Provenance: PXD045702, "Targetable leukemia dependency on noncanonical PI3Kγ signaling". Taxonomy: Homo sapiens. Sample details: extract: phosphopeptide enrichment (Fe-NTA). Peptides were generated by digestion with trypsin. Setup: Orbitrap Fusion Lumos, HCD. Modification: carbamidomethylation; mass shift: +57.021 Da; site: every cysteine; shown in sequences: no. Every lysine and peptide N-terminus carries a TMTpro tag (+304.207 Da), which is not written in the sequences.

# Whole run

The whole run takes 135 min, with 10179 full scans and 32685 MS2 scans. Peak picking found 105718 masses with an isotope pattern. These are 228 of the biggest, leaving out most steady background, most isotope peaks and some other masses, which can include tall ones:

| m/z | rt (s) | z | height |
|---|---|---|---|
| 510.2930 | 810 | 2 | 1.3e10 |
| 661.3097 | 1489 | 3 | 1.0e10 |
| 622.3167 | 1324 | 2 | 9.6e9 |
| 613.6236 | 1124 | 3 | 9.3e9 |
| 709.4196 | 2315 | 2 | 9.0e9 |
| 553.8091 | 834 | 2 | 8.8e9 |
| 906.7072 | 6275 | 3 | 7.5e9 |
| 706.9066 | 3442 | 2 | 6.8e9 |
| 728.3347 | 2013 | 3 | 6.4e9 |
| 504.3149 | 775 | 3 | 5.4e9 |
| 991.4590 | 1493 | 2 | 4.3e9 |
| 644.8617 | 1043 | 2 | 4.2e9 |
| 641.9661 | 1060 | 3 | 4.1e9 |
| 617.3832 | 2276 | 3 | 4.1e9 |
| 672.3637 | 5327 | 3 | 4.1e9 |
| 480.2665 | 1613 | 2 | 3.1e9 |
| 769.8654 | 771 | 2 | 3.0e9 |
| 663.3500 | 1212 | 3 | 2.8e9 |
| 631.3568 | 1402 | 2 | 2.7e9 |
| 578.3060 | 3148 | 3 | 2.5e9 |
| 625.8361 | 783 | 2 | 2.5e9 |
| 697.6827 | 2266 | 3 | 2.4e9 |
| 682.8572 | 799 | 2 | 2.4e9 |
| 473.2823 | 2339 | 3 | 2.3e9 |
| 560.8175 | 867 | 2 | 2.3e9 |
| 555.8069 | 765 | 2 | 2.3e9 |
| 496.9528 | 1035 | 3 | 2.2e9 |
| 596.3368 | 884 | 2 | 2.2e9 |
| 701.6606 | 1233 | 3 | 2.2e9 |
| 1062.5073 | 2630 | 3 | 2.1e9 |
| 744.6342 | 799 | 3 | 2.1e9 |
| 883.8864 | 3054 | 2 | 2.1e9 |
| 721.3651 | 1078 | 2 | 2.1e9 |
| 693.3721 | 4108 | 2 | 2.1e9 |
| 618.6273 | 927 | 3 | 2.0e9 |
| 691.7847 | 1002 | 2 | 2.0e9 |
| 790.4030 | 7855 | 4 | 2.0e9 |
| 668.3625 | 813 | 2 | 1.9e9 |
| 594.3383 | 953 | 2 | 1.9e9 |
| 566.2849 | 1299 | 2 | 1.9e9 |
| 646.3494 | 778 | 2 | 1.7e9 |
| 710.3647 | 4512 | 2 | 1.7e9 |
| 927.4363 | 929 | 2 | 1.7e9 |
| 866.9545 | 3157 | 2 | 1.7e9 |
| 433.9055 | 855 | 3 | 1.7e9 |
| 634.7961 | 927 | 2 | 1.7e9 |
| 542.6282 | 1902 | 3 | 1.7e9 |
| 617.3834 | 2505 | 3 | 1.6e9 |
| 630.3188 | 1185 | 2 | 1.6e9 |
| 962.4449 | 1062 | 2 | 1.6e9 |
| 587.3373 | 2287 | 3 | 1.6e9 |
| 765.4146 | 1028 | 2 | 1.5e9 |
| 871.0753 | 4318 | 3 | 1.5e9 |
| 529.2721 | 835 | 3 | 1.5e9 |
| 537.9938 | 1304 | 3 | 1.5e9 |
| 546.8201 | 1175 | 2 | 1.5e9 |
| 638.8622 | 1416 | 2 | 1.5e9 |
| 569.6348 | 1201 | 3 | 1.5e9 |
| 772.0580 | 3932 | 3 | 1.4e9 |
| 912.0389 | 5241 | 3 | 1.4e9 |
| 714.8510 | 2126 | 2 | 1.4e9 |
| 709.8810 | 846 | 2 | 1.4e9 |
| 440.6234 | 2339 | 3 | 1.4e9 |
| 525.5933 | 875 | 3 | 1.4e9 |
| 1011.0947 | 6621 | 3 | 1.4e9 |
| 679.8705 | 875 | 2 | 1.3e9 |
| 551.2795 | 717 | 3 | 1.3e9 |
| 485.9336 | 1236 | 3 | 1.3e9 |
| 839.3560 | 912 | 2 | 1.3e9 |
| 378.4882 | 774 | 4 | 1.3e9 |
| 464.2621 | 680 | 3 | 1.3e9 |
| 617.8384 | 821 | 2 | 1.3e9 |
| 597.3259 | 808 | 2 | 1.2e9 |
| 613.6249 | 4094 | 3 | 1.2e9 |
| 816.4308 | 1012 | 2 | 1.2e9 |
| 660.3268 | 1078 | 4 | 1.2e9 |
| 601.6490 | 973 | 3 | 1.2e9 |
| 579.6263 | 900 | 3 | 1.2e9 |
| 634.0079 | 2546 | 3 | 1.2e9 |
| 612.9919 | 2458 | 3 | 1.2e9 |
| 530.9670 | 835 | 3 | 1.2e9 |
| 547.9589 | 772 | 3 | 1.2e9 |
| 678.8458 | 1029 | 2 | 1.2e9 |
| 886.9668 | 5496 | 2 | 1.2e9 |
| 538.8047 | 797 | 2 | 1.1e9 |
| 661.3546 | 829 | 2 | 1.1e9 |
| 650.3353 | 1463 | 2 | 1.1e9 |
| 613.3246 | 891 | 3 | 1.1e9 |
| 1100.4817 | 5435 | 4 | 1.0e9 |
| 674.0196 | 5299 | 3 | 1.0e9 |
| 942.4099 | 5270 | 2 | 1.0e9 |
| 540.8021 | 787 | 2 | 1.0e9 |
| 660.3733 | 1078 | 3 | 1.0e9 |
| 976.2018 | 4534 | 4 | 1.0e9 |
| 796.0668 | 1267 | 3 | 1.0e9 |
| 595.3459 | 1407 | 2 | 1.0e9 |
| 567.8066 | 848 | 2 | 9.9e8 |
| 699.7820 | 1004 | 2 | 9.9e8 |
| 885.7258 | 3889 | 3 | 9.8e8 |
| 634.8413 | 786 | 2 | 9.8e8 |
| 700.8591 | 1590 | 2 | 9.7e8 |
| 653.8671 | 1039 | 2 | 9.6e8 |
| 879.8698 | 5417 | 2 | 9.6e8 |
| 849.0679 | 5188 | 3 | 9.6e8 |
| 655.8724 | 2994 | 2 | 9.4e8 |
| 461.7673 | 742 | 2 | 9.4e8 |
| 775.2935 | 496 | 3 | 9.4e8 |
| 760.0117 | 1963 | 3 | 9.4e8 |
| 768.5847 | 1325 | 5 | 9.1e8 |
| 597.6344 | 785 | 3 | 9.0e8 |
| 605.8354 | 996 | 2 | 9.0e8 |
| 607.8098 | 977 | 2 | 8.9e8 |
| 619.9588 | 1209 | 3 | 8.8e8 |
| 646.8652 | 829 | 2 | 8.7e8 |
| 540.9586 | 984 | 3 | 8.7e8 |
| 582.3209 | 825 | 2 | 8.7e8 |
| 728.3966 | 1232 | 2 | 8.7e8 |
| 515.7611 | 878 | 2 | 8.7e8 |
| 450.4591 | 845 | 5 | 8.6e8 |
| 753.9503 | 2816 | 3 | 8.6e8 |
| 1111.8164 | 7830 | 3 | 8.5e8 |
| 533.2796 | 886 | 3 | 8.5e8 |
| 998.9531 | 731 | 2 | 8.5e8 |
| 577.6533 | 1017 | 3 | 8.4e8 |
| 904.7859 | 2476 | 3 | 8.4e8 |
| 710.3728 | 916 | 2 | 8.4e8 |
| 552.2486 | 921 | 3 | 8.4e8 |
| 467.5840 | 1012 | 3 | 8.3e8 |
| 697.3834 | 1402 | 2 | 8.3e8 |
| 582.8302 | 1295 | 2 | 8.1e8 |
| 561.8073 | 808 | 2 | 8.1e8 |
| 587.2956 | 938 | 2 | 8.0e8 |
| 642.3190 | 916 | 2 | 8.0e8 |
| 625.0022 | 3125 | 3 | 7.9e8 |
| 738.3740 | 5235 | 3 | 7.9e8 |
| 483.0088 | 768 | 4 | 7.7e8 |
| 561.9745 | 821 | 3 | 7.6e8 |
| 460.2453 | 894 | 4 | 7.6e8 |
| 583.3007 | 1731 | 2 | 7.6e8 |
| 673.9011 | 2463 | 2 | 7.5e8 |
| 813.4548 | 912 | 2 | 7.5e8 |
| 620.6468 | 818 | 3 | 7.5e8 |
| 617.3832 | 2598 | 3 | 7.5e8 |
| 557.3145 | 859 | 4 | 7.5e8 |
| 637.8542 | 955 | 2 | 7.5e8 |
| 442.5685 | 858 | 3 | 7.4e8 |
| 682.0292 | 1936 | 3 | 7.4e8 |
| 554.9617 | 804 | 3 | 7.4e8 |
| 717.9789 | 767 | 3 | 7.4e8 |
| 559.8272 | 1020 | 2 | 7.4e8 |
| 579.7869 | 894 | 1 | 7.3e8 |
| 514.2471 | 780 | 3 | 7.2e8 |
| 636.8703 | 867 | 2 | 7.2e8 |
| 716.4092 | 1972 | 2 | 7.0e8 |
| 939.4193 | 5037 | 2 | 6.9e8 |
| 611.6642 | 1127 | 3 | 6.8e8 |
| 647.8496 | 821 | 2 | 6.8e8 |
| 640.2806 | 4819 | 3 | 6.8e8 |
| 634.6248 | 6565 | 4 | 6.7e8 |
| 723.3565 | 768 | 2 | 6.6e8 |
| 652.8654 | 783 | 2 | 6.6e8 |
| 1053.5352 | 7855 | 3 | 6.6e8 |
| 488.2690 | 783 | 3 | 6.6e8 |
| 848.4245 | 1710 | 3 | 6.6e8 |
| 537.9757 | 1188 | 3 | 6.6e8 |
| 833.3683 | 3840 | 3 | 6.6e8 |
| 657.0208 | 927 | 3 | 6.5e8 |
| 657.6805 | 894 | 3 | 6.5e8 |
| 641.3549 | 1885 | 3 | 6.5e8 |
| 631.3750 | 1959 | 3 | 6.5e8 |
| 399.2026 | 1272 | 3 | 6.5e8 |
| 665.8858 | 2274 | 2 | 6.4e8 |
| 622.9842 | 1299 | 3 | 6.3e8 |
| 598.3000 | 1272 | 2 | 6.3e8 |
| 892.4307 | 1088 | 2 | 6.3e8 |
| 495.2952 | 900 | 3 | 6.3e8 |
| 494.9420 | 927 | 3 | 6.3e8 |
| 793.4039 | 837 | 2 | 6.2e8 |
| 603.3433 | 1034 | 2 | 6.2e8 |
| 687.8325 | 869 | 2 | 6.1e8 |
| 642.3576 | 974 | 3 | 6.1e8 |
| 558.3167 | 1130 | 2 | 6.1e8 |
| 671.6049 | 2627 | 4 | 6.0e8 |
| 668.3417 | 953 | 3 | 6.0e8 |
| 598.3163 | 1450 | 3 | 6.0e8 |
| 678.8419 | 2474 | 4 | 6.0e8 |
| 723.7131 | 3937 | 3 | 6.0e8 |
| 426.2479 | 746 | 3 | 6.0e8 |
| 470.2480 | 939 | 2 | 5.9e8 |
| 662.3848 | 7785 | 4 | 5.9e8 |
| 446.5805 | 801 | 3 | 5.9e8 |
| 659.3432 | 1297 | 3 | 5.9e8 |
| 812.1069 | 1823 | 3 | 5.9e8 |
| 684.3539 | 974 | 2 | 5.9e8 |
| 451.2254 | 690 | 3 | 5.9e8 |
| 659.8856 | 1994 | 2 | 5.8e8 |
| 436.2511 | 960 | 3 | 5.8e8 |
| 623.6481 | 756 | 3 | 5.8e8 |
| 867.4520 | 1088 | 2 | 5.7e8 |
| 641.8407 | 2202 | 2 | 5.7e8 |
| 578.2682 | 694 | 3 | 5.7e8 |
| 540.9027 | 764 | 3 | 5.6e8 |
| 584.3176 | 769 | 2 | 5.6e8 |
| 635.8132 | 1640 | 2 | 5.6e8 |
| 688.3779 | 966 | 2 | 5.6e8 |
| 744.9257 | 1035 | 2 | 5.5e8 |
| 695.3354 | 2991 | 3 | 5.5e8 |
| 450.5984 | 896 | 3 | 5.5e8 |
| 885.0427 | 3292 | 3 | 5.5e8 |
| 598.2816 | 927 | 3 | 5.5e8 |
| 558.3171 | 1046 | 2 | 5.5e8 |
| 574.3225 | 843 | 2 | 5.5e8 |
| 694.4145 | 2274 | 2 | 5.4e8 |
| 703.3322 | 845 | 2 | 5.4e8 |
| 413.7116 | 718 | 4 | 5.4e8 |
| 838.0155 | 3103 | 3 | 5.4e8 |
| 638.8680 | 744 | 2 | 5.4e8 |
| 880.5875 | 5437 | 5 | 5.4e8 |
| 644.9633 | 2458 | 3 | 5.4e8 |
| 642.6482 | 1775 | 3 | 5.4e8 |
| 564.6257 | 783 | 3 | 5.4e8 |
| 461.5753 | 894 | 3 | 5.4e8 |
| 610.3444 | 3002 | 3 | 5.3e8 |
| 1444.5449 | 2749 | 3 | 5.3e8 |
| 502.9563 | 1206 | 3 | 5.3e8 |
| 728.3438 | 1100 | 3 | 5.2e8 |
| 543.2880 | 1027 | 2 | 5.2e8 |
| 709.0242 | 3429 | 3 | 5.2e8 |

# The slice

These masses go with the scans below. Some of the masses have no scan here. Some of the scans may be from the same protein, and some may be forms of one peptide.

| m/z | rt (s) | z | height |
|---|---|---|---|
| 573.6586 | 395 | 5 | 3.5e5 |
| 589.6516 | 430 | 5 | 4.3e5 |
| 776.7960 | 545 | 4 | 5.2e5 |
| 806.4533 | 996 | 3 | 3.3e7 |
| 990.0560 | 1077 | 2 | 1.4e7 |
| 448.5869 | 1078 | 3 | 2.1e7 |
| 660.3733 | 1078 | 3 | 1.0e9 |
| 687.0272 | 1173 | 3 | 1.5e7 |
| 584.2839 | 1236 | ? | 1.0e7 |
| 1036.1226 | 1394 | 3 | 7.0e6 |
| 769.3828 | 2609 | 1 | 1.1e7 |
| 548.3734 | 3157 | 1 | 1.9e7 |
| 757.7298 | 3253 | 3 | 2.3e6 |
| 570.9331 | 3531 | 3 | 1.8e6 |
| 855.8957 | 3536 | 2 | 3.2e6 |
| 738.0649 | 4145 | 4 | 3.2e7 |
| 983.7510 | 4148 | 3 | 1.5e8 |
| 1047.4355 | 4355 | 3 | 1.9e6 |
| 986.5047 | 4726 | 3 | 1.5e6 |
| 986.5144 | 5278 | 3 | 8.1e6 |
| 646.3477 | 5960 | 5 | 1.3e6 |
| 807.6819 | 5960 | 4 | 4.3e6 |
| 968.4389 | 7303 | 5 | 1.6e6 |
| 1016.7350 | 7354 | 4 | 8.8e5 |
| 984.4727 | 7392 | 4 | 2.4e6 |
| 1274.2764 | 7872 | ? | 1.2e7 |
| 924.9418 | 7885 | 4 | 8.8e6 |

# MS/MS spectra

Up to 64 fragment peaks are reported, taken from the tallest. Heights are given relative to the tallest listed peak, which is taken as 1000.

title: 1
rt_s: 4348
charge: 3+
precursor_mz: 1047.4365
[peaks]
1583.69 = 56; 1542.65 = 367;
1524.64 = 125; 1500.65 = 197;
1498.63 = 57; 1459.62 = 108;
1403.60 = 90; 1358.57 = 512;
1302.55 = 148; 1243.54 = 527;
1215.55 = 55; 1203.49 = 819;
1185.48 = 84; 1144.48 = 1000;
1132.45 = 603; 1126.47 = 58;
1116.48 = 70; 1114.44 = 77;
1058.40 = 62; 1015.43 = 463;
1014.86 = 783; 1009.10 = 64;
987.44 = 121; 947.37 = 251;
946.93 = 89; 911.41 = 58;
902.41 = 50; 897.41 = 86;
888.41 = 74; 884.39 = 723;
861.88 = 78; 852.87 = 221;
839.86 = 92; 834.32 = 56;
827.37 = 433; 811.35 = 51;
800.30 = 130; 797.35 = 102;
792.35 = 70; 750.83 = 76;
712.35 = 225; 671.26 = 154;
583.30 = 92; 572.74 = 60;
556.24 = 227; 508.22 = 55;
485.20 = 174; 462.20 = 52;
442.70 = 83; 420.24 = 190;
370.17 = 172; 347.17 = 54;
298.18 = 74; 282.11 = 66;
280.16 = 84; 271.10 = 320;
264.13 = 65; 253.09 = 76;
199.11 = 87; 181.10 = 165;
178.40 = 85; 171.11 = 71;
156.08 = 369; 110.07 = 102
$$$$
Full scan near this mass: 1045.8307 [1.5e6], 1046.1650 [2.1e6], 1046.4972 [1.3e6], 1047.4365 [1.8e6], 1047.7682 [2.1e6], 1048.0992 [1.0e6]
Sequence: DYEDGMEVDTT(ph)PTVAGQFEDADVDH
Confidence in the match: 0.99
Peaks accounted for:
imm. H 110.07
y1 156.08
int VA 171.11
int PT-H2O 181.10
int PT 199.11
y2-H2O 253.09
y2 271.10
int PTV-H2O 280.16
int PTV 298.18
y3 370.17
b1 420.24
int GQFE 462.20
y4 485.20
y5 556.24
b2 583.30
y6 671.26
b3 712.35
y14(2+) 750.83
y15-H3PO4(2+) 792.35
y7 800.30
b4 827.37
b5 884.39
y8 947.37
a6 987.44
b6 1015.43
y9-NH3 1058.40
y10-H2O 1114.44
a7 1116.48
b7-H2O 1126.47
y10 1132.45
b7 1144.48
y11-H2O 1185.48
y11 1203.49
a8 1215.55
b8 1243.54
y12 1302.55
b9 1358.57
y13 1403.60
b10 1459.62
y14 1500.65
b11-H3PO4 1542.65
y15-H3PO4 1583.69

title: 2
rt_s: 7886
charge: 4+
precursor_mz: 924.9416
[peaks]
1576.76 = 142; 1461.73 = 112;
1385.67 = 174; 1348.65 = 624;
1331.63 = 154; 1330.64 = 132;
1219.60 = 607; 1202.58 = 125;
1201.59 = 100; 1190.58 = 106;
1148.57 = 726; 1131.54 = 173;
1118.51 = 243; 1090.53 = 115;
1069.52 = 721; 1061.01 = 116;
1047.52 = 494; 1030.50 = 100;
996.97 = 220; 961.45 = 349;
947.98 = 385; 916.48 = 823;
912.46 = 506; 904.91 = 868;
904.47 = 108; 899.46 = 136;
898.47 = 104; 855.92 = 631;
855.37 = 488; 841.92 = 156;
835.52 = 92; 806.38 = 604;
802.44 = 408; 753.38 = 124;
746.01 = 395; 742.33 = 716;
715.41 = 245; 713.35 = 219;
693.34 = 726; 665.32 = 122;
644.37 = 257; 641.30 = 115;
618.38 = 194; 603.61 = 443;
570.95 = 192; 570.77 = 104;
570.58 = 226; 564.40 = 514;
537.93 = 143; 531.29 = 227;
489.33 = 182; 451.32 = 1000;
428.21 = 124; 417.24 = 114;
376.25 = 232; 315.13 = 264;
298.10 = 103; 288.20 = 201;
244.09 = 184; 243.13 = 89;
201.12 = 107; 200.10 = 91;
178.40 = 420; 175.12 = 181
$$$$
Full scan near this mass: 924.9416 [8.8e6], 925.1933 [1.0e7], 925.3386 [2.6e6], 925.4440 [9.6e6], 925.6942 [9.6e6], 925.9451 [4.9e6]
Sequence: S(ph)FNNHRPMDPEVIAQDIEATMNSALNELR
Confidence in the match: 0.99
Peaks accounted for:
y1 175.12
int AQ 200.10
int IE 243.13
int QD 244.09
y2 288.20
int AQD 315.13
y3 417.24
int IAQD 428.21
y4 531.29
b11(3+) 570.58
b6(2+) 570.77
b12(3+) 603.61
b13(3+) 641.30
y5 644.37
b9-H3PO4(2+) 693.34
y6 715.41
b9(2+) 742.33
b16(3+) 746.01
y7 802.44
b11-H3PO4(2+) 806.38
b11(2+) 855.37
b12-H3PO4(2+) 855.92
y8-H2O 898.47
y8-NH3 899.46
b12(2+) 904.91
b13-H3PO4(2+) 912.46
y8 916.48
b14-H3PO4(2+) 947.98
b13(2+) 961.45
b14(2+) 996.97
y9-NH3 1030.50
y9 1047.52
b15(2+) 1061.01
b16-H3PO4(2+) 1069.52
b16(2+) 1118.51
y10-NH3 1131.54
y10 1148.57
b18-H3PO4(2+) 1190.58
y11-H2O 1201.59
y11-NH3 1202.58
y11 1219.60
y12-H2O 1330.64
y12-NH3 1331.63
y12 1348.65
b9-H3PO4 1385.67
y13 1461.73
y14 1576.76

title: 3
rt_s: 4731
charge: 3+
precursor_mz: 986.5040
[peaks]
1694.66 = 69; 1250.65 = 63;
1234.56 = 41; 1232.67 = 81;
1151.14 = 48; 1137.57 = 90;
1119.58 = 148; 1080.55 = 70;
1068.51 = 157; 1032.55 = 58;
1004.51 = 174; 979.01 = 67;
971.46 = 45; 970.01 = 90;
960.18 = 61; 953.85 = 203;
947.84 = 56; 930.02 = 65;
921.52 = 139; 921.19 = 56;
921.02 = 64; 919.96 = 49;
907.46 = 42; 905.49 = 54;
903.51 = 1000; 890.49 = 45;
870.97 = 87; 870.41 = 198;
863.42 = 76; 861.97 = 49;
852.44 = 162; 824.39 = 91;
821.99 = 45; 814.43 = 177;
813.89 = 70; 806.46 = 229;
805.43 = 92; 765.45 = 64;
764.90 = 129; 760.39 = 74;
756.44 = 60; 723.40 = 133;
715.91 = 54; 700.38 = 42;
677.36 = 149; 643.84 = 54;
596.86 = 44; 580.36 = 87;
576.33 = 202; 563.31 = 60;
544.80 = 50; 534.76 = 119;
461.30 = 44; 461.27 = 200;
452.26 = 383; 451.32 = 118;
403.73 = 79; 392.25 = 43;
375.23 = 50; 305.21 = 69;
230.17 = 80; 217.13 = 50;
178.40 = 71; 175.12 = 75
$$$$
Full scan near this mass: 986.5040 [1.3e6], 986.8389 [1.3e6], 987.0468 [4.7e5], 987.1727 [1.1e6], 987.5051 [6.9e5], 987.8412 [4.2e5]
Sequence: SS(ph)PKS(ph)EIEVISEPPEEK
Confidence in the match: 0.98
Peaks accounted for:
intact tag 305.21
b1 392.25
y4(2+) 403.73
y1 451.32
y5(2+) 452.26
b2-H3PO4 461.27
b4(2+) 544.80
y2 580.36
b6-H3PO4(2+) 643.84
b7-H3PO4(2+) 700.38
b8-H3PO4(2+) 764.90
y4 806.46
b8(2+) 813.89
b9-H3PO4(2+) 814.43
b9(2+) 863.42
b10-H3PO4(2+) 870.97
y5 903.51
b10(2+) 919.96
prec-H3PO4(3+) 953.85
b12-H3PO4(2+) 979.01
y6 1032.55
y7 1119.58
y15-H3PO4(2+) 1151.14
y8 1232.67

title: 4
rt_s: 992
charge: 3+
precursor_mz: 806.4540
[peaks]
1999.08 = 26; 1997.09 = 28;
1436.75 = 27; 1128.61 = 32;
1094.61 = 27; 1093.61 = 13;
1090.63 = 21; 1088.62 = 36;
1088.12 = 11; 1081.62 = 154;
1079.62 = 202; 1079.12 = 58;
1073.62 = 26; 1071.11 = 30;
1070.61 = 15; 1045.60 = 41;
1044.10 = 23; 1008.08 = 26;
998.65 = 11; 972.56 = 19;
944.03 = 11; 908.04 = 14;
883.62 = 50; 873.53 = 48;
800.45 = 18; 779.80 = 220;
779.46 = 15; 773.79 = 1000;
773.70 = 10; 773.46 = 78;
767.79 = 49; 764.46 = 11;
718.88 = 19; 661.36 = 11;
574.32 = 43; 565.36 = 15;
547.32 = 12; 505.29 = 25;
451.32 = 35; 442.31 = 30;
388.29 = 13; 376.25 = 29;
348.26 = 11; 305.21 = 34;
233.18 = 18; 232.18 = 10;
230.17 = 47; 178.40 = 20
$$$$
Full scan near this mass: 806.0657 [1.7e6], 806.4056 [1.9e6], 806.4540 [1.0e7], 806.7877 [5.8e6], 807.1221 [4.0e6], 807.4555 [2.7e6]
Sequence: AES(ph)GKEEDKK
Confidence in the match: 0.99
Peaks accounted for:
intact tag 305.21
a1 348.26
b1 376.25
y2(2+) 442.31
y1 451.32
b2 505.29
b3-H3PO4 574.32
b7-H3PO4(2+) 661.36
b8-H3PO4(2+) 718.88
prec-H3PO4(3+) 773.79
prec-H2O(3+) 800.45
y7(2+) 873.53
y2 883.62
y8-H3PO4(2+) 908.04
y9-H3PO4(2+) 972.56
y3 998.65
b8-H3PO4 1436.75

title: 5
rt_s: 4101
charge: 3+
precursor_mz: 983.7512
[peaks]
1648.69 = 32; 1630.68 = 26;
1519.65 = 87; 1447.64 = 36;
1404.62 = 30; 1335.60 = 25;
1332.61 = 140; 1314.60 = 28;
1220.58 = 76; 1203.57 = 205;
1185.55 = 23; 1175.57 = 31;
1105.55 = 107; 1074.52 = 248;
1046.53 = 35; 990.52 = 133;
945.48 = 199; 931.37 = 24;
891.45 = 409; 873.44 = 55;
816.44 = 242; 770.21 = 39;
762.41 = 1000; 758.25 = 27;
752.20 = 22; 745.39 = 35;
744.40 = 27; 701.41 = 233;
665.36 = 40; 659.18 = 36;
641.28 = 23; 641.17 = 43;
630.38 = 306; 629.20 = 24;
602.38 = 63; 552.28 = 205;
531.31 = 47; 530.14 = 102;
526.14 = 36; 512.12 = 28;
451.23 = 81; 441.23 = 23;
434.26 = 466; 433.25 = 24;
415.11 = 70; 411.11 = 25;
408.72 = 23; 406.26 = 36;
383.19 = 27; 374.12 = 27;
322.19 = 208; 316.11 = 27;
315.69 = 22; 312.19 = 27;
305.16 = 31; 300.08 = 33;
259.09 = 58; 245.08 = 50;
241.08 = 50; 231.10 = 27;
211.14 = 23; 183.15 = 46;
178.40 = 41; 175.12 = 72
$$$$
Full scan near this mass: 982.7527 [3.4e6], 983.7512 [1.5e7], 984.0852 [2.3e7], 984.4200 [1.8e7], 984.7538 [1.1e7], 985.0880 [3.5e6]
Sequence: EPVADEEEEDS(ph)DDDVEPITEFR
Confidence in the match: 0.99
Peaks accounted for:
y1 175.12
int PI-CO 183.15
int PI 211.14
int TE 231.10
int EE-H2O 241.08
int DE 245.08
int EE 259.09
y2-NH3 305.16
int PIT 312.19
int ADE 316.11
y2 322.19
int DEE 374.12
int PVAD 383.19
a1 406.26
b1 434.26
int EPIT 441.23
y3 451.23
b2 531.31
y4 552.28
a3 602.38
b3 630.38
int PVADEE 641.28
y5 665.36
b4 701.41
y6-H2O 744.40
y6-NH3 745.39
y6 762.41
b5 816.44
y7-H2O 873.44
y7 891.45
b6 945.48
y8 990.52
a7 1046.53
b7 1074.52
y9 1105.55
a8 1175.57
b8-H2O 1185.55
b8 1203.57
y10 1220.58
b9-H2O 1314.60
b9 1332.61
y11 1335.60
y12-H3PO4 1404.62
b10 1447.64
y13-H3PO4 1519.65
y14-H3PO4 1648.69

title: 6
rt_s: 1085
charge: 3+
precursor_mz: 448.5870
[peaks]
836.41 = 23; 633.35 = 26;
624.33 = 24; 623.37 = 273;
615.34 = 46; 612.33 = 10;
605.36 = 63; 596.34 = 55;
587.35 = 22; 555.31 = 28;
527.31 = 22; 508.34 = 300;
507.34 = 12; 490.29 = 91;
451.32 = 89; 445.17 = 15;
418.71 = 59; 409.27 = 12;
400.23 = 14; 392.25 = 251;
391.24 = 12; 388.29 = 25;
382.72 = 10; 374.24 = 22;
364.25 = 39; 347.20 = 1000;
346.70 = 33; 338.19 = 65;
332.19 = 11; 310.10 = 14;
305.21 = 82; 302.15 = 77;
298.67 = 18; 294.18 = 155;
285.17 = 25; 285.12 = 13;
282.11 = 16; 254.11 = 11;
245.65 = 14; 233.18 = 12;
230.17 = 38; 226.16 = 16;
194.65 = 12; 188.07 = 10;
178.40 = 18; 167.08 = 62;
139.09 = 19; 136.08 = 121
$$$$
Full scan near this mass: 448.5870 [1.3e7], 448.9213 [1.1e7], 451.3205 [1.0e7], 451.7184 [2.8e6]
Sequence: unidentified

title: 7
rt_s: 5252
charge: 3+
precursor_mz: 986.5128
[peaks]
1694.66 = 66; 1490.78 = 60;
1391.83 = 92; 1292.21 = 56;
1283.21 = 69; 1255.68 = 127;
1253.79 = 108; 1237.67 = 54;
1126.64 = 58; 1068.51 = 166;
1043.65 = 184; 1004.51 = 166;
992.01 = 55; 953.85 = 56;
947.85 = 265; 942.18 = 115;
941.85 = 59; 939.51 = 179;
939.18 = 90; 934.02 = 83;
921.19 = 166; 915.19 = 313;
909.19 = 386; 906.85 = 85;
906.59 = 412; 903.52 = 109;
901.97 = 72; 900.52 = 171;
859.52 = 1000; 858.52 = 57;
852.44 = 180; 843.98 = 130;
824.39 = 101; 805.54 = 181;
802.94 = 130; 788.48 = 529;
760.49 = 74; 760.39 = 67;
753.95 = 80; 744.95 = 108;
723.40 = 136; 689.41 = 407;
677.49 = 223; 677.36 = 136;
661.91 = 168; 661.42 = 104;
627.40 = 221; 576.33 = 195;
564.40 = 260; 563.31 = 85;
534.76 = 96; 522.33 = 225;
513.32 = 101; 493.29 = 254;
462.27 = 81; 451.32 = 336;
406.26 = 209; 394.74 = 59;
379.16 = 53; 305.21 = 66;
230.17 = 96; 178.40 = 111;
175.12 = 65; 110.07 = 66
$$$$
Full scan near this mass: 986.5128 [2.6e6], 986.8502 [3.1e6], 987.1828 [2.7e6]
Sequence: TSPVVAPTS(ph)EPSS(ph)PLHTQLLK
Confidence in the match: 0.90
Peaks accounted for:
imm. H 110.07
intact tag 305.21
b1 406.26
y1 451.32
b2 493.29
y6-H2O(2+) 513.32
y6(2+) 522.33
y2 564.40
y8(2+) 627.40
a4 661.42
y9-H3PO4(2+) 661.91
y3 677.49
b4 689.41
y11-H3PO4(2+) 753.95
a5 760.49
b5 788.48
y11(2+) 802.94
y4 805.54
b6 859.52
y13-H3PO4(2+) 901.97
y5 906.59
prec-H3PO4(3+) 953.85
y6 1043.65
b9-H3PO4 1126.64
y8 1253.79
b10-H3PO4 1255.68

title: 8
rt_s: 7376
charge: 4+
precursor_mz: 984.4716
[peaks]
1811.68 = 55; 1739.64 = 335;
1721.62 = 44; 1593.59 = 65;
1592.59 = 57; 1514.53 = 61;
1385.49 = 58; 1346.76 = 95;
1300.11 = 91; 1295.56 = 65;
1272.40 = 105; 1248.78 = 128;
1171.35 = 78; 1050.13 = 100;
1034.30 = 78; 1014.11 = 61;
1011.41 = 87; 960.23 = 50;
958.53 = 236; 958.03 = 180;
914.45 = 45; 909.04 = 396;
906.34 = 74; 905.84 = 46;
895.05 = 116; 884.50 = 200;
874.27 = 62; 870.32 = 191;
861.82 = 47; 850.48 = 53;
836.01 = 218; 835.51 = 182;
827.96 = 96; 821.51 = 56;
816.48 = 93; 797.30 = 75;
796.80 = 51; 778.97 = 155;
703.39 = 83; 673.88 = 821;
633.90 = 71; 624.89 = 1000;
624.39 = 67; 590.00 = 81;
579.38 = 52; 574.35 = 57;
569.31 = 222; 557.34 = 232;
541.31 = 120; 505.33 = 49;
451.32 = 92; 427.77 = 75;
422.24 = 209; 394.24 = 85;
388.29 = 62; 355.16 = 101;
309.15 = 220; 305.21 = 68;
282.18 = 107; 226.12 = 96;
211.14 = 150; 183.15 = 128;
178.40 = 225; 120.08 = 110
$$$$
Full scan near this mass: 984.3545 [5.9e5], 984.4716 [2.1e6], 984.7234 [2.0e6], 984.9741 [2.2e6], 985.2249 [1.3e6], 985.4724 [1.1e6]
Sequence: SIS(ph)EIKPPNLFPLAPQEITHCHDEDDDE
Confidence in the match: 0.95
Peaks accounted for:
imm. F 120.08
int PL-CO 183.15
int PL 211.14
int PQ 226.12
int PLA 282.18
intact tag 305.21
int PPN 309.15
int PQE 355.16
int PPNL 422.24
b2 505.33
int PPNLF 569.31
b3-H3PO4 574.35
b6-H3PO4(2+) 624.89
b6(2+) 673.88
b4-H3PO4 703.39
b9-H3PO4(2+) 778.97
b5-H3PO4 816.48
b9(2+) 827.96
b10-H3PO4(2+) 835.51
b10-H3PO4(2+)+i 836.01
y14(2+) 870.32
y7 874.27
b10(2+) 884.50
y15(2+) 905.84
y15(2+)+i 906.34
b11-H3PO4(2+) 909.04
b5 914.45
b11(2+) 958.03
b11(2+)+i 958.53
b13-H3PO4(2+) 1014.11
y8 1034.30
y9 1171.35
b6-H3PO4 1248.78
y10 1272.40
b6 1346.76
y11 1385.49
y12 1514.53
y14-H2O 1721.62
y14 1739.64

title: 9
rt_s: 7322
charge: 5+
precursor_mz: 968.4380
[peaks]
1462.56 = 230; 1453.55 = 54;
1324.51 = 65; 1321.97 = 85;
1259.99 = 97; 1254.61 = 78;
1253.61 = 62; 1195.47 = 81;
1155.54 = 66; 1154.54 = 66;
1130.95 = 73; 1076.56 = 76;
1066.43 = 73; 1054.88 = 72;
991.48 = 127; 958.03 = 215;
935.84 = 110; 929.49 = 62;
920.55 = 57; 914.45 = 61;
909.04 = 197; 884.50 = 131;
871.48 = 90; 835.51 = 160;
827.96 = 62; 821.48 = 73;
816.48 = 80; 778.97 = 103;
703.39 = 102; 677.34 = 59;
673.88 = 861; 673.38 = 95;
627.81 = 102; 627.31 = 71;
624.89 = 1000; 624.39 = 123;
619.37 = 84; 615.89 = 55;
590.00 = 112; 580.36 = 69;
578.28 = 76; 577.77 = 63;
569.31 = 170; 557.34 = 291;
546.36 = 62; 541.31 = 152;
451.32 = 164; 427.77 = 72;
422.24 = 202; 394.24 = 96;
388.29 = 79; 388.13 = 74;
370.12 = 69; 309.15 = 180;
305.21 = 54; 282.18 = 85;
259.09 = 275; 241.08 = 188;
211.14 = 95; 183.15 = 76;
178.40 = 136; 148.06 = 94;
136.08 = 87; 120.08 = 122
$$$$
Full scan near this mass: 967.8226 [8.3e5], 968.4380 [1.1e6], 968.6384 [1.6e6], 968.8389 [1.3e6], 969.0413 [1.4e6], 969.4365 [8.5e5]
Sequence: SIS(ph)EIKPPNLFPLAPQEITHCHDEDDDEEEEEEEE
Confidence in the match: 0.35
Alternative assignments: S(ph)ISEIKPPNLFPLAPQEITHCHDEDDDEEEEEEEE - 0.25
Too few site-determining ions to place the modification firmly.
Peaks accounted for (first sequence):
imm. F 120.08
y1 148.06
int PL-CO 183.15
int PL 211.14
y2-H2O 259.09
int PLA 282.18
intact tag 305.21
int PPN 309.15
y3-H2O 388.13
int PPNL 422.24
int PPNLF 569.31
b6-H3PO4(2+) 624.89
b6(2+) 673.88
b4-H3PO4 703.39
b9-H3PO4(2+) 778.97
b5-H3PO4 816.48
b9(2+) 827.96
b10-H3PO4(2+) 835.51
b10(2+) 884.50
b11-H3PO4(2+) 909.04
b5 914.45
b11(2+) 958.03
y21(2+) 1321.97
y24-H2O(2+) 1453.55
y24(2+) 1462.56

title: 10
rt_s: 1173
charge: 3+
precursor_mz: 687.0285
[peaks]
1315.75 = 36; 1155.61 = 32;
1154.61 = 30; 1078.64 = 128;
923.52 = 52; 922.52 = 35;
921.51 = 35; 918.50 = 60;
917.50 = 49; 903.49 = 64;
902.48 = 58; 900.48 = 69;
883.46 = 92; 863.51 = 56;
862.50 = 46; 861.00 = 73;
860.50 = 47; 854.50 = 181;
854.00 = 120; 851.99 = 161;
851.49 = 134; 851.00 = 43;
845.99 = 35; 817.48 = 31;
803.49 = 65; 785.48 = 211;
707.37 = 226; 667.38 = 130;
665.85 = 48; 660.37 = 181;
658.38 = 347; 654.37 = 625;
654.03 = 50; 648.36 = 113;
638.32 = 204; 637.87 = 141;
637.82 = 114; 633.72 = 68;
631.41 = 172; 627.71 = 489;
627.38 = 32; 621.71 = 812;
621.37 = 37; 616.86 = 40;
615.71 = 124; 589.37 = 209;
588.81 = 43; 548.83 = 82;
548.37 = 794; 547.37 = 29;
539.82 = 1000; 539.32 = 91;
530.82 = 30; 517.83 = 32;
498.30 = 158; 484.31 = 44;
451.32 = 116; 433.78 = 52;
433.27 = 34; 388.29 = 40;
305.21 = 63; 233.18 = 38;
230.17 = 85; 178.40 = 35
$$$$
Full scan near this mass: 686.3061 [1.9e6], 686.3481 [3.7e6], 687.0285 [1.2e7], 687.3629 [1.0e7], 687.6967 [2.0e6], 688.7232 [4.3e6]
Sequence: KEET(ph)PGT(ph)PK
Confidence in the match: 0.99
Peaks accounted for:
intact tag 305.21
b2(2+) 433.78
y1 451.32
b3(2+) 498.30
b4-H3PO4(2+) 539.82
y2 548.37
b4(2+) 588.81
b6-H3PO4(2+) 616.86
y3-H3PO4 631.41
prec-H3PO4(3+) 654.37
b6(2+) 665.85
b7-H3PO4(2+) 707.37
y5-H3PO4 785.48
y5 883.46
b4-H3PO4 1078.64

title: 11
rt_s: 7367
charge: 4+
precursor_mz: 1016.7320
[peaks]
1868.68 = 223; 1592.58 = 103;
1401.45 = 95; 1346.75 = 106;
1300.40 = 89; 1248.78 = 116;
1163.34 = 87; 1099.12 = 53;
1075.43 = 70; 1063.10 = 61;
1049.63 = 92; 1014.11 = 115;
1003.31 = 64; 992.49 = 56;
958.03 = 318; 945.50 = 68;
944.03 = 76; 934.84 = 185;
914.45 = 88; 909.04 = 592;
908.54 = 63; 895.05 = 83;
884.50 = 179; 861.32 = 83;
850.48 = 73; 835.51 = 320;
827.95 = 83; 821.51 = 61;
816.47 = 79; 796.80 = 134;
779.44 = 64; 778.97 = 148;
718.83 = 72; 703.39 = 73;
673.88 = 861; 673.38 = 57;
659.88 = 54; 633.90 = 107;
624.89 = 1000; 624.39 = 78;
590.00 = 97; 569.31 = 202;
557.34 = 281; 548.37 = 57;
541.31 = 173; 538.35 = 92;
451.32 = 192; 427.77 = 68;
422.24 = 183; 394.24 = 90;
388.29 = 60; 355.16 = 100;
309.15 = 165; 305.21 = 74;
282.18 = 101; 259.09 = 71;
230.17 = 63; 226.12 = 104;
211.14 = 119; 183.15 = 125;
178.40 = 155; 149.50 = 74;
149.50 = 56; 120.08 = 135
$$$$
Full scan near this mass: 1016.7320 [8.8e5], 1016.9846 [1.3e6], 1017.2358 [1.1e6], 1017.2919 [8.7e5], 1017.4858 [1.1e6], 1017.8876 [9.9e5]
Against scan 8, the neutral mass is about 129.04 Da heavier. Shared peaks include scan 8's b5, b6, b6(2+), b9(2+), b10(2+) and b11(2+). Moved by the same mass: that scan's y7 to 1003.31 (y8 here), y8 to 1163.34 (y9 here), y9 to 1300.40 (y10 here), y10 to 1401.45 (y11 here), y14 to 1868.68 (y15 here).
Sequence: SIS(ph)EIKPPNLFPLAPQEITHCHDEDDDEE
Confidence in the match: 0.50
Alternative assignments: S(ph)ISEIKPPNLFPLAPQEITHCHDEDDDEE - 0.40
Too few site-determining ions to place the modification firmly.
Peaks accounted for (first sequence):
imm. F 120.08
int PL-CO 183.15
int PL 211.14
int PQ 226.12
y2-H2O 259.09
int PLA 282.18
intact tag 305.21
int PPN 309.15
int PQE 355.16
int PPNL 422.24
int PPNLF 569.31
b6-H3PO4(2+) 624.89
b6(2+) 673.88
b4-H3PO4 703.39
b9-H3PO4(2+) 778.97
b5-H3PO4 816.47
b9(2+) 827.95
b10-H3PO4(2+) 835.51
b10(2+) 884.50
b11-H3PO4(2+) 909.04
b5 914.45
y15(2+) 934.84
b11(2+) 958.03
y8 1003.31
b13-H3PO4(2+) 1014.11
b14-H3PO4(2+) 1049.63
b13(2+) 1063.10
y18(2+) 1075.43
y9 1163.34
b6-H3PO4 1248.78
y10 1300.40
b6 1346.75
y11 1401.45
y15 1868.68

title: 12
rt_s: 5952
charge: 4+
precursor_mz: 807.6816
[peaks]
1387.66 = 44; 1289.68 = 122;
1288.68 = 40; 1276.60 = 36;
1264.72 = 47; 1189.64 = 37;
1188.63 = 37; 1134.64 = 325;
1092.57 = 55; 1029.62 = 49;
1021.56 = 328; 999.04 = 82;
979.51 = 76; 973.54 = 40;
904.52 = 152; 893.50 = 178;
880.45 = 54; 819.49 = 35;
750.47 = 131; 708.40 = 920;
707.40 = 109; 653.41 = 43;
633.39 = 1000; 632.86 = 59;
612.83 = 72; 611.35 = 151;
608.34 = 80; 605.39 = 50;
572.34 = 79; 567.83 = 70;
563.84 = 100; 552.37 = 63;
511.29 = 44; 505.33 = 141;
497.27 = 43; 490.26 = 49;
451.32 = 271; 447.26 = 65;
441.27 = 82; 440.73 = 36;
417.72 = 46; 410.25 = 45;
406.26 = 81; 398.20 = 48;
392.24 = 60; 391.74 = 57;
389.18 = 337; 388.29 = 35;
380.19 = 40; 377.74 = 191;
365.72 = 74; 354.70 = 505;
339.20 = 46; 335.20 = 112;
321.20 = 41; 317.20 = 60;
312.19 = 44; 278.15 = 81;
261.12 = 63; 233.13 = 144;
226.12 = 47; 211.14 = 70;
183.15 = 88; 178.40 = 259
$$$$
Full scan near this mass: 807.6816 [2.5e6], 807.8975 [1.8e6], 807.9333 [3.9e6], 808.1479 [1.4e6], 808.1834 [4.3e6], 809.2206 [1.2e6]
Sequence: SIQPYQIPITGPAAVTSQS(ph)PVPCK
Confidence in the match: 0.90
Alternative assignments: SIQPYQIPITGPAAVTS(ph)QSPVPCK - 0.10
Too few site-determining ions to place the modification firmly.
Peaks accounted for (first sequence):
int IP-CO 183.15
int IP 211.14
int QP 226.12
int PY-CO 233.13
int PY 261.12
int PIT 312.19
int IQP 339.20
y3(2+) 354.70
int QPY 389.18
b1 392.24
y1 451.32
b2 505.33
a3 605.39
y2 611.35
b3 633.39
y3 708.40
b5 893.50
y5 904.52
y6-H3PO4 973.54
b6 1021.56
b7 1134.64
y8-H3PO4 1188.63
y8-H3PO4+i 1189.64
y9-H3PO4 1289.68
y9 1387.66

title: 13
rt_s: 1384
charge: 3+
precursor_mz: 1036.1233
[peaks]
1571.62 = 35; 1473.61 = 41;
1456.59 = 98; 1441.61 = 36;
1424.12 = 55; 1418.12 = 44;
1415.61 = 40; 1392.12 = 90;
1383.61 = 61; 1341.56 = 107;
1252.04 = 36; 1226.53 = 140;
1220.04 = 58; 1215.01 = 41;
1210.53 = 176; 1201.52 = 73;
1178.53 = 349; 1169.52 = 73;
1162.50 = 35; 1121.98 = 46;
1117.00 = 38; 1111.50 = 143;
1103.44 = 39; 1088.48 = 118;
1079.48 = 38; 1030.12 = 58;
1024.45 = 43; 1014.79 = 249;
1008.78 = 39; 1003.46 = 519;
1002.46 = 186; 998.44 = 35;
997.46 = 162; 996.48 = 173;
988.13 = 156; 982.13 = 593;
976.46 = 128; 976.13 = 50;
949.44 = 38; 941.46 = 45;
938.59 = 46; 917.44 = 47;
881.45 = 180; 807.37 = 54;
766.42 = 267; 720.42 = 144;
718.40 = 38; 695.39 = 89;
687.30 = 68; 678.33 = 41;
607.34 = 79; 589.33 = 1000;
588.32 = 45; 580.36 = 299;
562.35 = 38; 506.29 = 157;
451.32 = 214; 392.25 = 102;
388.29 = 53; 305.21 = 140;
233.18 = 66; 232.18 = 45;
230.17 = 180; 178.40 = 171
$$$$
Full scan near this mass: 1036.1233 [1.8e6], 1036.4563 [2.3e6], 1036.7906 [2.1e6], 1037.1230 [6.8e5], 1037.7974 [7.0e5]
Sequence: SNT(ph)PM(ox)GDKDDDDDDDADEK
Confidence in the match: 0.99
Peaks accounted for:
intact tag 305.21
b1 392.25
y1 451.32
b2 506.29
y2-H2O 562.35
y2 580.36
b3-H3PO4 589.33
b3 687.30
y3 695.39
y4 766.42
y5 881.45
b12-H3PO4(2+) 949.44
y6 996.48
y12(2+) 1002.46
prec-H3PO4(3+) 1003.46
prec-CH4SO(3+) 1014.79
prec-H2O(3+) 1030.12
y14-H2O(2+) 1079.48
y14(2+) 1088.48
b7 1103.44
y7 1111.50
b15-H3PO4(2+) 1121.98
y16-CH4SO(2+) 1178.53
y16-H2O(2+) 1201.52
y16(2+) 1210.53
b17-H3PO4(2+) 1215.01
y8 1226.53
y17-H3PO4(2+) 1252.04
y9 1341.56
y10 1456.59
y11 1571.62

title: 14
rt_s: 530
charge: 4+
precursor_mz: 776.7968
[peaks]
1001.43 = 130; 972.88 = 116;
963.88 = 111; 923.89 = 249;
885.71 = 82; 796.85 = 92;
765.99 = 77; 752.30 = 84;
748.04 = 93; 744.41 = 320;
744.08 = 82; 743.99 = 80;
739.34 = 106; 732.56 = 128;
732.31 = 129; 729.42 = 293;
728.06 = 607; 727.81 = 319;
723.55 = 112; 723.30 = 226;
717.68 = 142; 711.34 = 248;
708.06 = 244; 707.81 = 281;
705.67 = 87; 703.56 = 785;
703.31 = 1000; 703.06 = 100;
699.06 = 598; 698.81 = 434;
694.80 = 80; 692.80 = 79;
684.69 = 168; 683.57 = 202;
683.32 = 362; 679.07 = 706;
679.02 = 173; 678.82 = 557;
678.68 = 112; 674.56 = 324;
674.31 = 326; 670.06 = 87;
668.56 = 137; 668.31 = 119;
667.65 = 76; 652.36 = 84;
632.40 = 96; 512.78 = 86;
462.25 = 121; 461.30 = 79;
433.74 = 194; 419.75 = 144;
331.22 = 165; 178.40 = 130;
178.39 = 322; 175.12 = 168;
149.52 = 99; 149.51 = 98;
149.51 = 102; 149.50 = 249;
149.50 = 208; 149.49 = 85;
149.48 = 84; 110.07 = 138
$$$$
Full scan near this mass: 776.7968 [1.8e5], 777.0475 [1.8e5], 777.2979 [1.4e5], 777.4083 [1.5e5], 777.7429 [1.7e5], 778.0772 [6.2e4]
Sequence: VGPGNHGTEGS(ph)GGERHS(ph)DT(ph)DS(ph)DRR
Confidence in the match: 0.40
Alternative assignments: VGPGNHGT(ph)EGS(ph)GGERHS(ph)DTDS(ph)DRR - 0.05; VGPGNHGT(ph)EGSGGERHS(ph)DT(ph)DS(ph)DRR - 0.05
Too few site-determining ions to place the modification firmly.
Peaks accounted for (first sequence):
imm. H 110.07
y1 175.12
y2 331.22
b6(2+) 433.74
b2 461.30
b7(2+) 462.25
b8(2+) 512.78
b5 729.42
prec-H3PO4(4+) 752.30

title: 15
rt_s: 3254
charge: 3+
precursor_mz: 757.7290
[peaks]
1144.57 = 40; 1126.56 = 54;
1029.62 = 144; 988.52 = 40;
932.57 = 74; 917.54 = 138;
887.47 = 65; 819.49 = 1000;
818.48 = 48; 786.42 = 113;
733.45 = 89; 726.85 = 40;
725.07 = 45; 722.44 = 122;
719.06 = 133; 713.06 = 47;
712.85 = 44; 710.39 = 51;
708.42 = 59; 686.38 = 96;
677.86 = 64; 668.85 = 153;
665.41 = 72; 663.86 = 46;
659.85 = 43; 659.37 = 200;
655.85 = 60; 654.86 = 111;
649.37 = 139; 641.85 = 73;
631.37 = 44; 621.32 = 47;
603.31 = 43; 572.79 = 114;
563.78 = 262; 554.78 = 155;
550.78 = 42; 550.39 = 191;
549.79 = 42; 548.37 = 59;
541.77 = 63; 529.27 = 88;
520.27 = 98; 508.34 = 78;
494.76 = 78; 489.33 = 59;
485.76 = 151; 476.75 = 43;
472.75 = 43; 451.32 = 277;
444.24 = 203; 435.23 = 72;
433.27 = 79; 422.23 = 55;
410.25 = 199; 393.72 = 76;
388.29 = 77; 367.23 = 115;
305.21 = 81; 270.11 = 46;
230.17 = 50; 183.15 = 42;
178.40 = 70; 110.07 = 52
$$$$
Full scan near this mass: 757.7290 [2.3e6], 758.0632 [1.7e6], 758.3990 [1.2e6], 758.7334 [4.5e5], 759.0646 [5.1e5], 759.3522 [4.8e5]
Sequence: ALCHTTS(ph)SPLPGDVK
Confidence in the match: 0.55
Alternative assignments: ALCHTTSS(ph)PLPGDVK - 0.35; ALCHTT(ph)SSPLPGDVK - 0.05
Too few site-determining ions to place the modification firmly.
Peaks accounted for (first sequence):
imm. H 110.07
int PGD 270.11
intact tag 305.21
b4(2+) 393.72
y5(2+) 410.25
b5-H2O(2+) 435.23
b5(2+) 444.24
y1 451.32
b6-H2O(2+) 485.76
b2 489.33
b6(2+) 494.76
b7-H3PO4(2+) 529.27
y2 550.39
b8-H3PO4(2+) 572.79
b9-H3PO4(2+) 621.32
b3 649.37
y3 665.41
b10-H3PO4(2+) 677.86
y4 722.44
prec-H3PO4(3+) 725.07
b10(2+) 726.85
b4 786.42
y5 819.49
b5 887.47
y6 932.57
b6 988.52
y7 1029.62
b8-H3PO4 1144.57

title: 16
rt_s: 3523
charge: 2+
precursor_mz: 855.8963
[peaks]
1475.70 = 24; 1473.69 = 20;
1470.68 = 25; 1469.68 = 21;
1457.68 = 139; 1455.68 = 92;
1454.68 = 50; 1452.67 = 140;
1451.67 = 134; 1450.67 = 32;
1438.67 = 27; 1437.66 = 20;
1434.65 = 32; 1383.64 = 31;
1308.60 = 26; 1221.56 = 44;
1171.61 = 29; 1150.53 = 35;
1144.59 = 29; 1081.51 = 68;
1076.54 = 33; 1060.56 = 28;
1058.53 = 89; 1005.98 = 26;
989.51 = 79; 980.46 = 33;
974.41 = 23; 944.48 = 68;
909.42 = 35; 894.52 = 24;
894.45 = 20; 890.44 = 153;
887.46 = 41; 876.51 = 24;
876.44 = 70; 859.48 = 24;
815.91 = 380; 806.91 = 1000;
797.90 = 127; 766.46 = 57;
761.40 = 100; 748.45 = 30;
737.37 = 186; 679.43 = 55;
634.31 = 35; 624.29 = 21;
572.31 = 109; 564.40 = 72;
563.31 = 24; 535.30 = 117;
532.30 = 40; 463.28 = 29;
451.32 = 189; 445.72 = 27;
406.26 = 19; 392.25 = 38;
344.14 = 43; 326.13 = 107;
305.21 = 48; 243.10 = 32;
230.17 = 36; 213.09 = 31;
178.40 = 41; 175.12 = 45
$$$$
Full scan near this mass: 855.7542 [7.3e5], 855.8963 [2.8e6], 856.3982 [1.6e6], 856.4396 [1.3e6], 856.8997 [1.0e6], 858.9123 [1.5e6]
Sequence: SAS(ph)TAGDIACAFR
Confidence in the match: 0.98
Peaks accounted for:
y1 175.12
intact tag 305.21
b1 392.25
b2 463.28
b3-H3PO4 532.30
y5 624.29
y6 737.37
prec-H3PO4(2+) 806.91
b7-H3PO4 876.44
y8 909.42
b7 974.41
y9 980.46
b8-H3PO4 989.51
b9-H3PO4 1060.56
y10 1081.51
y11-H3PO4 1150.53
y12-H3PO4 1221.56

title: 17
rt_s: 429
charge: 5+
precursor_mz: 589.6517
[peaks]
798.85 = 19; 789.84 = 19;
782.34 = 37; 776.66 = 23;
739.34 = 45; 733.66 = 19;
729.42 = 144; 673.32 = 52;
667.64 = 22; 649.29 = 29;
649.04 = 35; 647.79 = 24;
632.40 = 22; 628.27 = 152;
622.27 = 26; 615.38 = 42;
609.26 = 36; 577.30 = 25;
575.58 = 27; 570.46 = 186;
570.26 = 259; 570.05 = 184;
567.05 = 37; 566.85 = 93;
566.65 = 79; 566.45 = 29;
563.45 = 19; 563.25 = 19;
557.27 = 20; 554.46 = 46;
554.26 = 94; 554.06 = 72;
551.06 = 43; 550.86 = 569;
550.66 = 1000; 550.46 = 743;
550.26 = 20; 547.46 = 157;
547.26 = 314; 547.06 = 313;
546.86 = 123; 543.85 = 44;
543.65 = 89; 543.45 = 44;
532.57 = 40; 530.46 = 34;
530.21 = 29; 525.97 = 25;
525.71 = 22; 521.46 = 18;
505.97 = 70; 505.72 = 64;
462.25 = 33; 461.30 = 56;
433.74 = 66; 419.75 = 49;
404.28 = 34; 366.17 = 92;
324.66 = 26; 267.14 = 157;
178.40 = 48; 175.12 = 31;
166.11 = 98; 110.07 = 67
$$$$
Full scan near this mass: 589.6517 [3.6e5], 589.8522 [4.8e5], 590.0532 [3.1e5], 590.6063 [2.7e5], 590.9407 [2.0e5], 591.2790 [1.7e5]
Sequence: VGPGNHGTEGSGGERHS(ph)DT(ph)DSDRR
Confidence in the match: 0.45
Alternative assignments: VGPGNHGTEGS(ph)GGERHSDT(ph)DSDRR - 0.30; VGPGNHGT(ph)EGSGGERHSDT(ph)DSDRR - 0.05; VGPGNHGTEGSGGERHS(ph)DTDS(ph)DRR - 0.05
Too few site-determining ions to place the modification firmly.
Peaks accounted for (first sequence):
imm. H 110.07
y2(2+) 166.11
y1 175.12
y4(2+) 267.14
y5(2+) 324.66
y6-H3PO4(2+) 366.17
b1 404.28
b6(2+) 433.74
b2 461.30
b7(2+) 462.25
prec-H3PO4(5+) 570.05
prec-H3PO4(5+)+i 570.26
prec-H3PO4(5+)+2i 570.46
b9(2+) 577.30
b4 615.38
b5 729.42

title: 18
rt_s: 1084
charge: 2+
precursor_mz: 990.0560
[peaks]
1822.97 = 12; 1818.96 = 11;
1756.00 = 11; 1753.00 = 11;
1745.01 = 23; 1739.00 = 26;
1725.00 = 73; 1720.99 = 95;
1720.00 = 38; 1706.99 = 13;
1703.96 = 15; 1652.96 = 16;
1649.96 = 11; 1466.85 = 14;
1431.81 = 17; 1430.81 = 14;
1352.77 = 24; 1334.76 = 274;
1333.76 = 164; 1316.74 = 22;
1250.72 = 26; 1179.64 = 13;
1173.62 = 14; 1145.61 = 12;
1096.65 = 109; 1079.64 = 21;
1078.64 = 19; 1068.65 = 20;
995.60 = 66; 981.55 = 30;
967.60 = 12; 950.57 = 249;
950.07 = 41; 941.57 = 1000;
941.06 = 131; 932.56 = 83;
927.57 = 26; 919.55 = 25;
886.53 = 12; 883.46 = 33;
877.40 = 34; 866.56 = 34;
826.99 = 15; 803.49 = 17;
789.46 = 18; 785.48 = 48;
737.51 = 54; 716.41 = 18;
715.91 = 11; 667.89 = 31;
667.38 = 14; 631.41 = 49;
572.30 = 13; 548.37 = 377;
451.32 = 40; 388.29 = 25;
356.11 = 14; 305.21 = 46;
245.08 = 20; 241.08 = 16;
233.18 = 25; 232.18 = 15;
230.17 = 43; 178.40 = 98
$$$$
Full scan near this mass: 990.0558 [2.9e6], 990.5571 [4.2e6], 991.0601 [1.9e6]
Compared with scan 10, the neutral mass is about 79.97 Da lighter. Shared peaks include that scan's y1, y2 and y5.
Sequence: KEETPGT(ph)PK
Confidence in the match: 0.99
Peaks accounted for:
intact tag 305.21
y1 451.32
y2 548.37
y3-H3PO4 631.41
b7-H3PO4(2+) 667.38
b8-H3PO4(2+) 715.91
b8-H3PO4(2+)+i 716.41
b1 737.51
y5-H3PO4 785.48
b2 866.56
y5 883.46
y6-H3PO4 886.53
prec-H3PO4(2+) 941.06
a3 967.60
prec-NH3(2+) 981.55
b3 995.60
a4 1068.65
b4-H2O 1078.64
b4-H2O+i 1079.64
b4 1096.65
b6 1250.72
b7-H3PO4 1333.76
b8-H3PO4 1430.81
b8-H3PO4+i 1431.81

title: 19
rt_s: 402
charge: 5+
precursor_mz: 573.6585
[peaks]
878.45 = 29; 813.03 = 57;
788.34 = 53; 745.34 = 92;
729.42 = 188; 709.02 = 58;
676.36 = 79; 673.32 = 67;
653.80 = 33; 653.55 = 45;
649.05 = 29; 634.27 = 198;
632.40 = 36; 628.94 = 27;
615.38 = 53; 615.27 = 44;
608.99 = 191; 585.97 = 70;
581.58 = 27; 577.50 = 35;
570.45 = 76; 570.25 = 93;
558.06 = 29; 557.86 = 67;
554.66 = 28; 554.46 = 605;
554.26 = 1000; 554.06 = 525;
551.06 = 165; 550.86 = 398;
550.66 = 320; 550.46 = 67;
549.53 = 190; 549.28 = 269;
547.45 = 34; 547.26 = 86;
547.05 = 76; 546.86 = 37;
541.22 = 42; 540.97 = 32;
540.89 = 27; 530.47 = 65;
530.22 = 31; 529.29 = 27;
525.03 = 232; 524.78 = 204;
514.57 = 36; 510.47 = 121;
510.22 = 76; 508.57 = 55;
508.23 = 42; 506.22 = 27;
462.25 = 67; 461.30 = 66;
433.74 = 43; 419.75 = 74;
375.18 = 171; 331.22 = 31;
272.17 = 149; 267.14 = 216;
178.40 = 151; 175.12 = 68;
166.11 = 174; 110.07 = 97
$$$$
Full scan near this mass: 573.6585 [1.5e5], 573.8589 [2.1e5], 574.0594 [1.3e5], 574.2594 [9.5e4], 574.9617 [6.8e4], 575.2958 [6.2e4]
Sequence: VGPGNHGTEGSGGERHS(ph)DTDSDRR
Confidence in the match: 0.40
Alternative assignments: VGPGNHGTEGS(ph)GGERHSDTDSDRR - 0.30; VGPGNHGT(ph)EGSGGERHSDTDSDRR - 0.15
Too few site-determining ions to place the modification firmly.
Peaks accounted for (first sequence):
imm. H 110.07
y2(2+) 166.11
y1 175.12
y4(2+) 267.14
y2 331.22
y6(2+) 375.18
b6(2+) 433.74
b2 461.30
b7(2+) 462.25
prec-H3PO4(5+) 554.06
prec-H3PO4(5+)+i 554.26
prec-H3PO4(5+)+2i 554.46
prec-H3PO4(5+)+3i 554.66
prec-NH3(5+) 570.25
prec-NH3(5+)+i 570.45
b4 615.38
b5 729.42

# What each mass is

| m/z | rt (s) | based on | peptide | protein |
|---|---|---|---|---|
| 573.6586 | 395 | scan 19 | VGPGNHGTEGSGGERHS(ph)DTDSDRR (site uncertain) | SEC62 |
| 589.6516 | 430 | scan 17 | VGPGNHGTEGSGGERHS(ph)DT(ph)DSDRR (site uncertain) | SEC62 |
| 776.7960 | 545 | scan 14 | VGPGNHGTEGS(ph)GGERHS(ph)DT(ph)DS(ph)DRR (only a guess) | SEC62, if the peptide is right |
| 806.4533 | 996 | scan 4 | AES(ph)GKEEDKK | SEC62 |
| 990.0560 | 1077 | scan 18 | KEETPGT(ph)PK | SEC62 |
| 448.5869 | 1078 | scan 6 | unassigned | - |
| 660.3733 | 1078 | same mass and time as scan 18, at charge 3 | KEETPGT(ph)PK | SEC62 |
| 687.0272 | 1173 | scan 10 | KEET(ph)PGT(ph)PK | SEC62 |
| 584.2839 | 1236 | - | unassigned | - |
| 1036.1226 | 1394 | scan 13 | SNT(ph)PM(ox)GDKDDDDDDDADEK | UBR4 |
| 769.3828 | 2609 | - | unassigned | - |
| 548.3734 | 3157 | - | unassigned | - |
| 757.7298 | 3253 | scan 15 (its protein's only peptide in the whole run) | ALCHTTS(ph)SPLPGDVK (site uncertain) | AZI2 (rests on one peptide) |
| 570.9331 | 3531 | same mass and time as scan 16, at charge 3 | SAS(ph)TAGDIACAFR | SRGAP2 |
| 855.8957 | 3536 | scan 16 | SAS(ph)TAGDIACAFR | SRGAP2 |
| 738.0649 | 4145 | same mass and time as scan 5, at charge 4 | EPVADEEEEDS(ph)DDDVEPITEFR | CLNS1A |
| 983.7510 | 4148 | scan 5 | EPVADEEEEDS(ph)DDDVEPITEFR | CLNS1A |
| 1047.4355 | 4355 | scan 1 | DYEDGMEVDTT(ph)PTVAGQFEDADVDH | CLNS1A |
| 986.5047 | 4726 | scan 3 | SS(ph)PKS(ph)EIEVISEPPEEK | SRGAP2 |
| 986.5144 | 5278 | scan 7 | TSPVVAPTS(ph)EPSS(ph)PLHTQLLK | SRGAP2 |
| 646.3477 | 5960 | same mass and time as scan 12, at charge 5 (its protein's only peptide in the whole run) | SIQPYQIPITGPAAVTSQS(ph)PVPCK (site uncertain) | RMC1 (rests on one peptide) |
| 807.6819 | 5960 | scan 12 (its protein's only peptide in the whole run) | SIQPYQIPITGPAAVTSQS(ph)PVPCK (site uncertain) | RMC1 (rests on one peptide) |
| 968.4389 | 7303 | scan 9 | SIS(ph)EIKPPNLFPLAPQEITHCHDEDDDEEEEEEEE (only a guess) | NT5C2, if the peptide is right |
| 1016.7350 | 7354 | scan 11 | SIS(ph)EIKPPNLFPLAPQEITHCHDEDDDEE (site uncertain) | NT5C2 |
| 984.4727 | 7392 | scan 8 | SIS(ph)EIKPPNLFPLAPQEITHCHDEDDDE | NT5C2 |
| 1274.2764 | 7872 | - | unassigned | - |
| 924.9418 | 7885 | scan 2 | S(ph)FNNHRPMDPEVIAQDIEATMNSALNELR | SRGAP2 |

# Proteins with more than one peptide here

- Scans 1 and 5: 2 peptides of Methylosome subunit pICln (CLNS1A, P54105). These scans cover residues 92-113 and 213-237 of its 237 residues.
- Scans 2, 3, 7 and 16: 4 peptides of SLIT-ROBO Rho GTPase-activating protein 2 (SRGAP2, O75044). These scans cover residues 795-811, 930-958, 982-1002 and 1011-1023 of its 1071 residues.
- Scans 4, 10, 17, 18 and 19: 3 peptides of Translocation protein SEC62 (SEC62, Q99442). These scans cover residues 115-124, 152-160 and 325-348 of its 399 residues. Scan 14 may belong here too.
- Scans 8 and 11: 2 peptides of Cytosolic purine 5'-nucleotidase (NT5C2, P49902). These scans cover residues 527-555 of its 561 residues. Scan 9 may belong here too.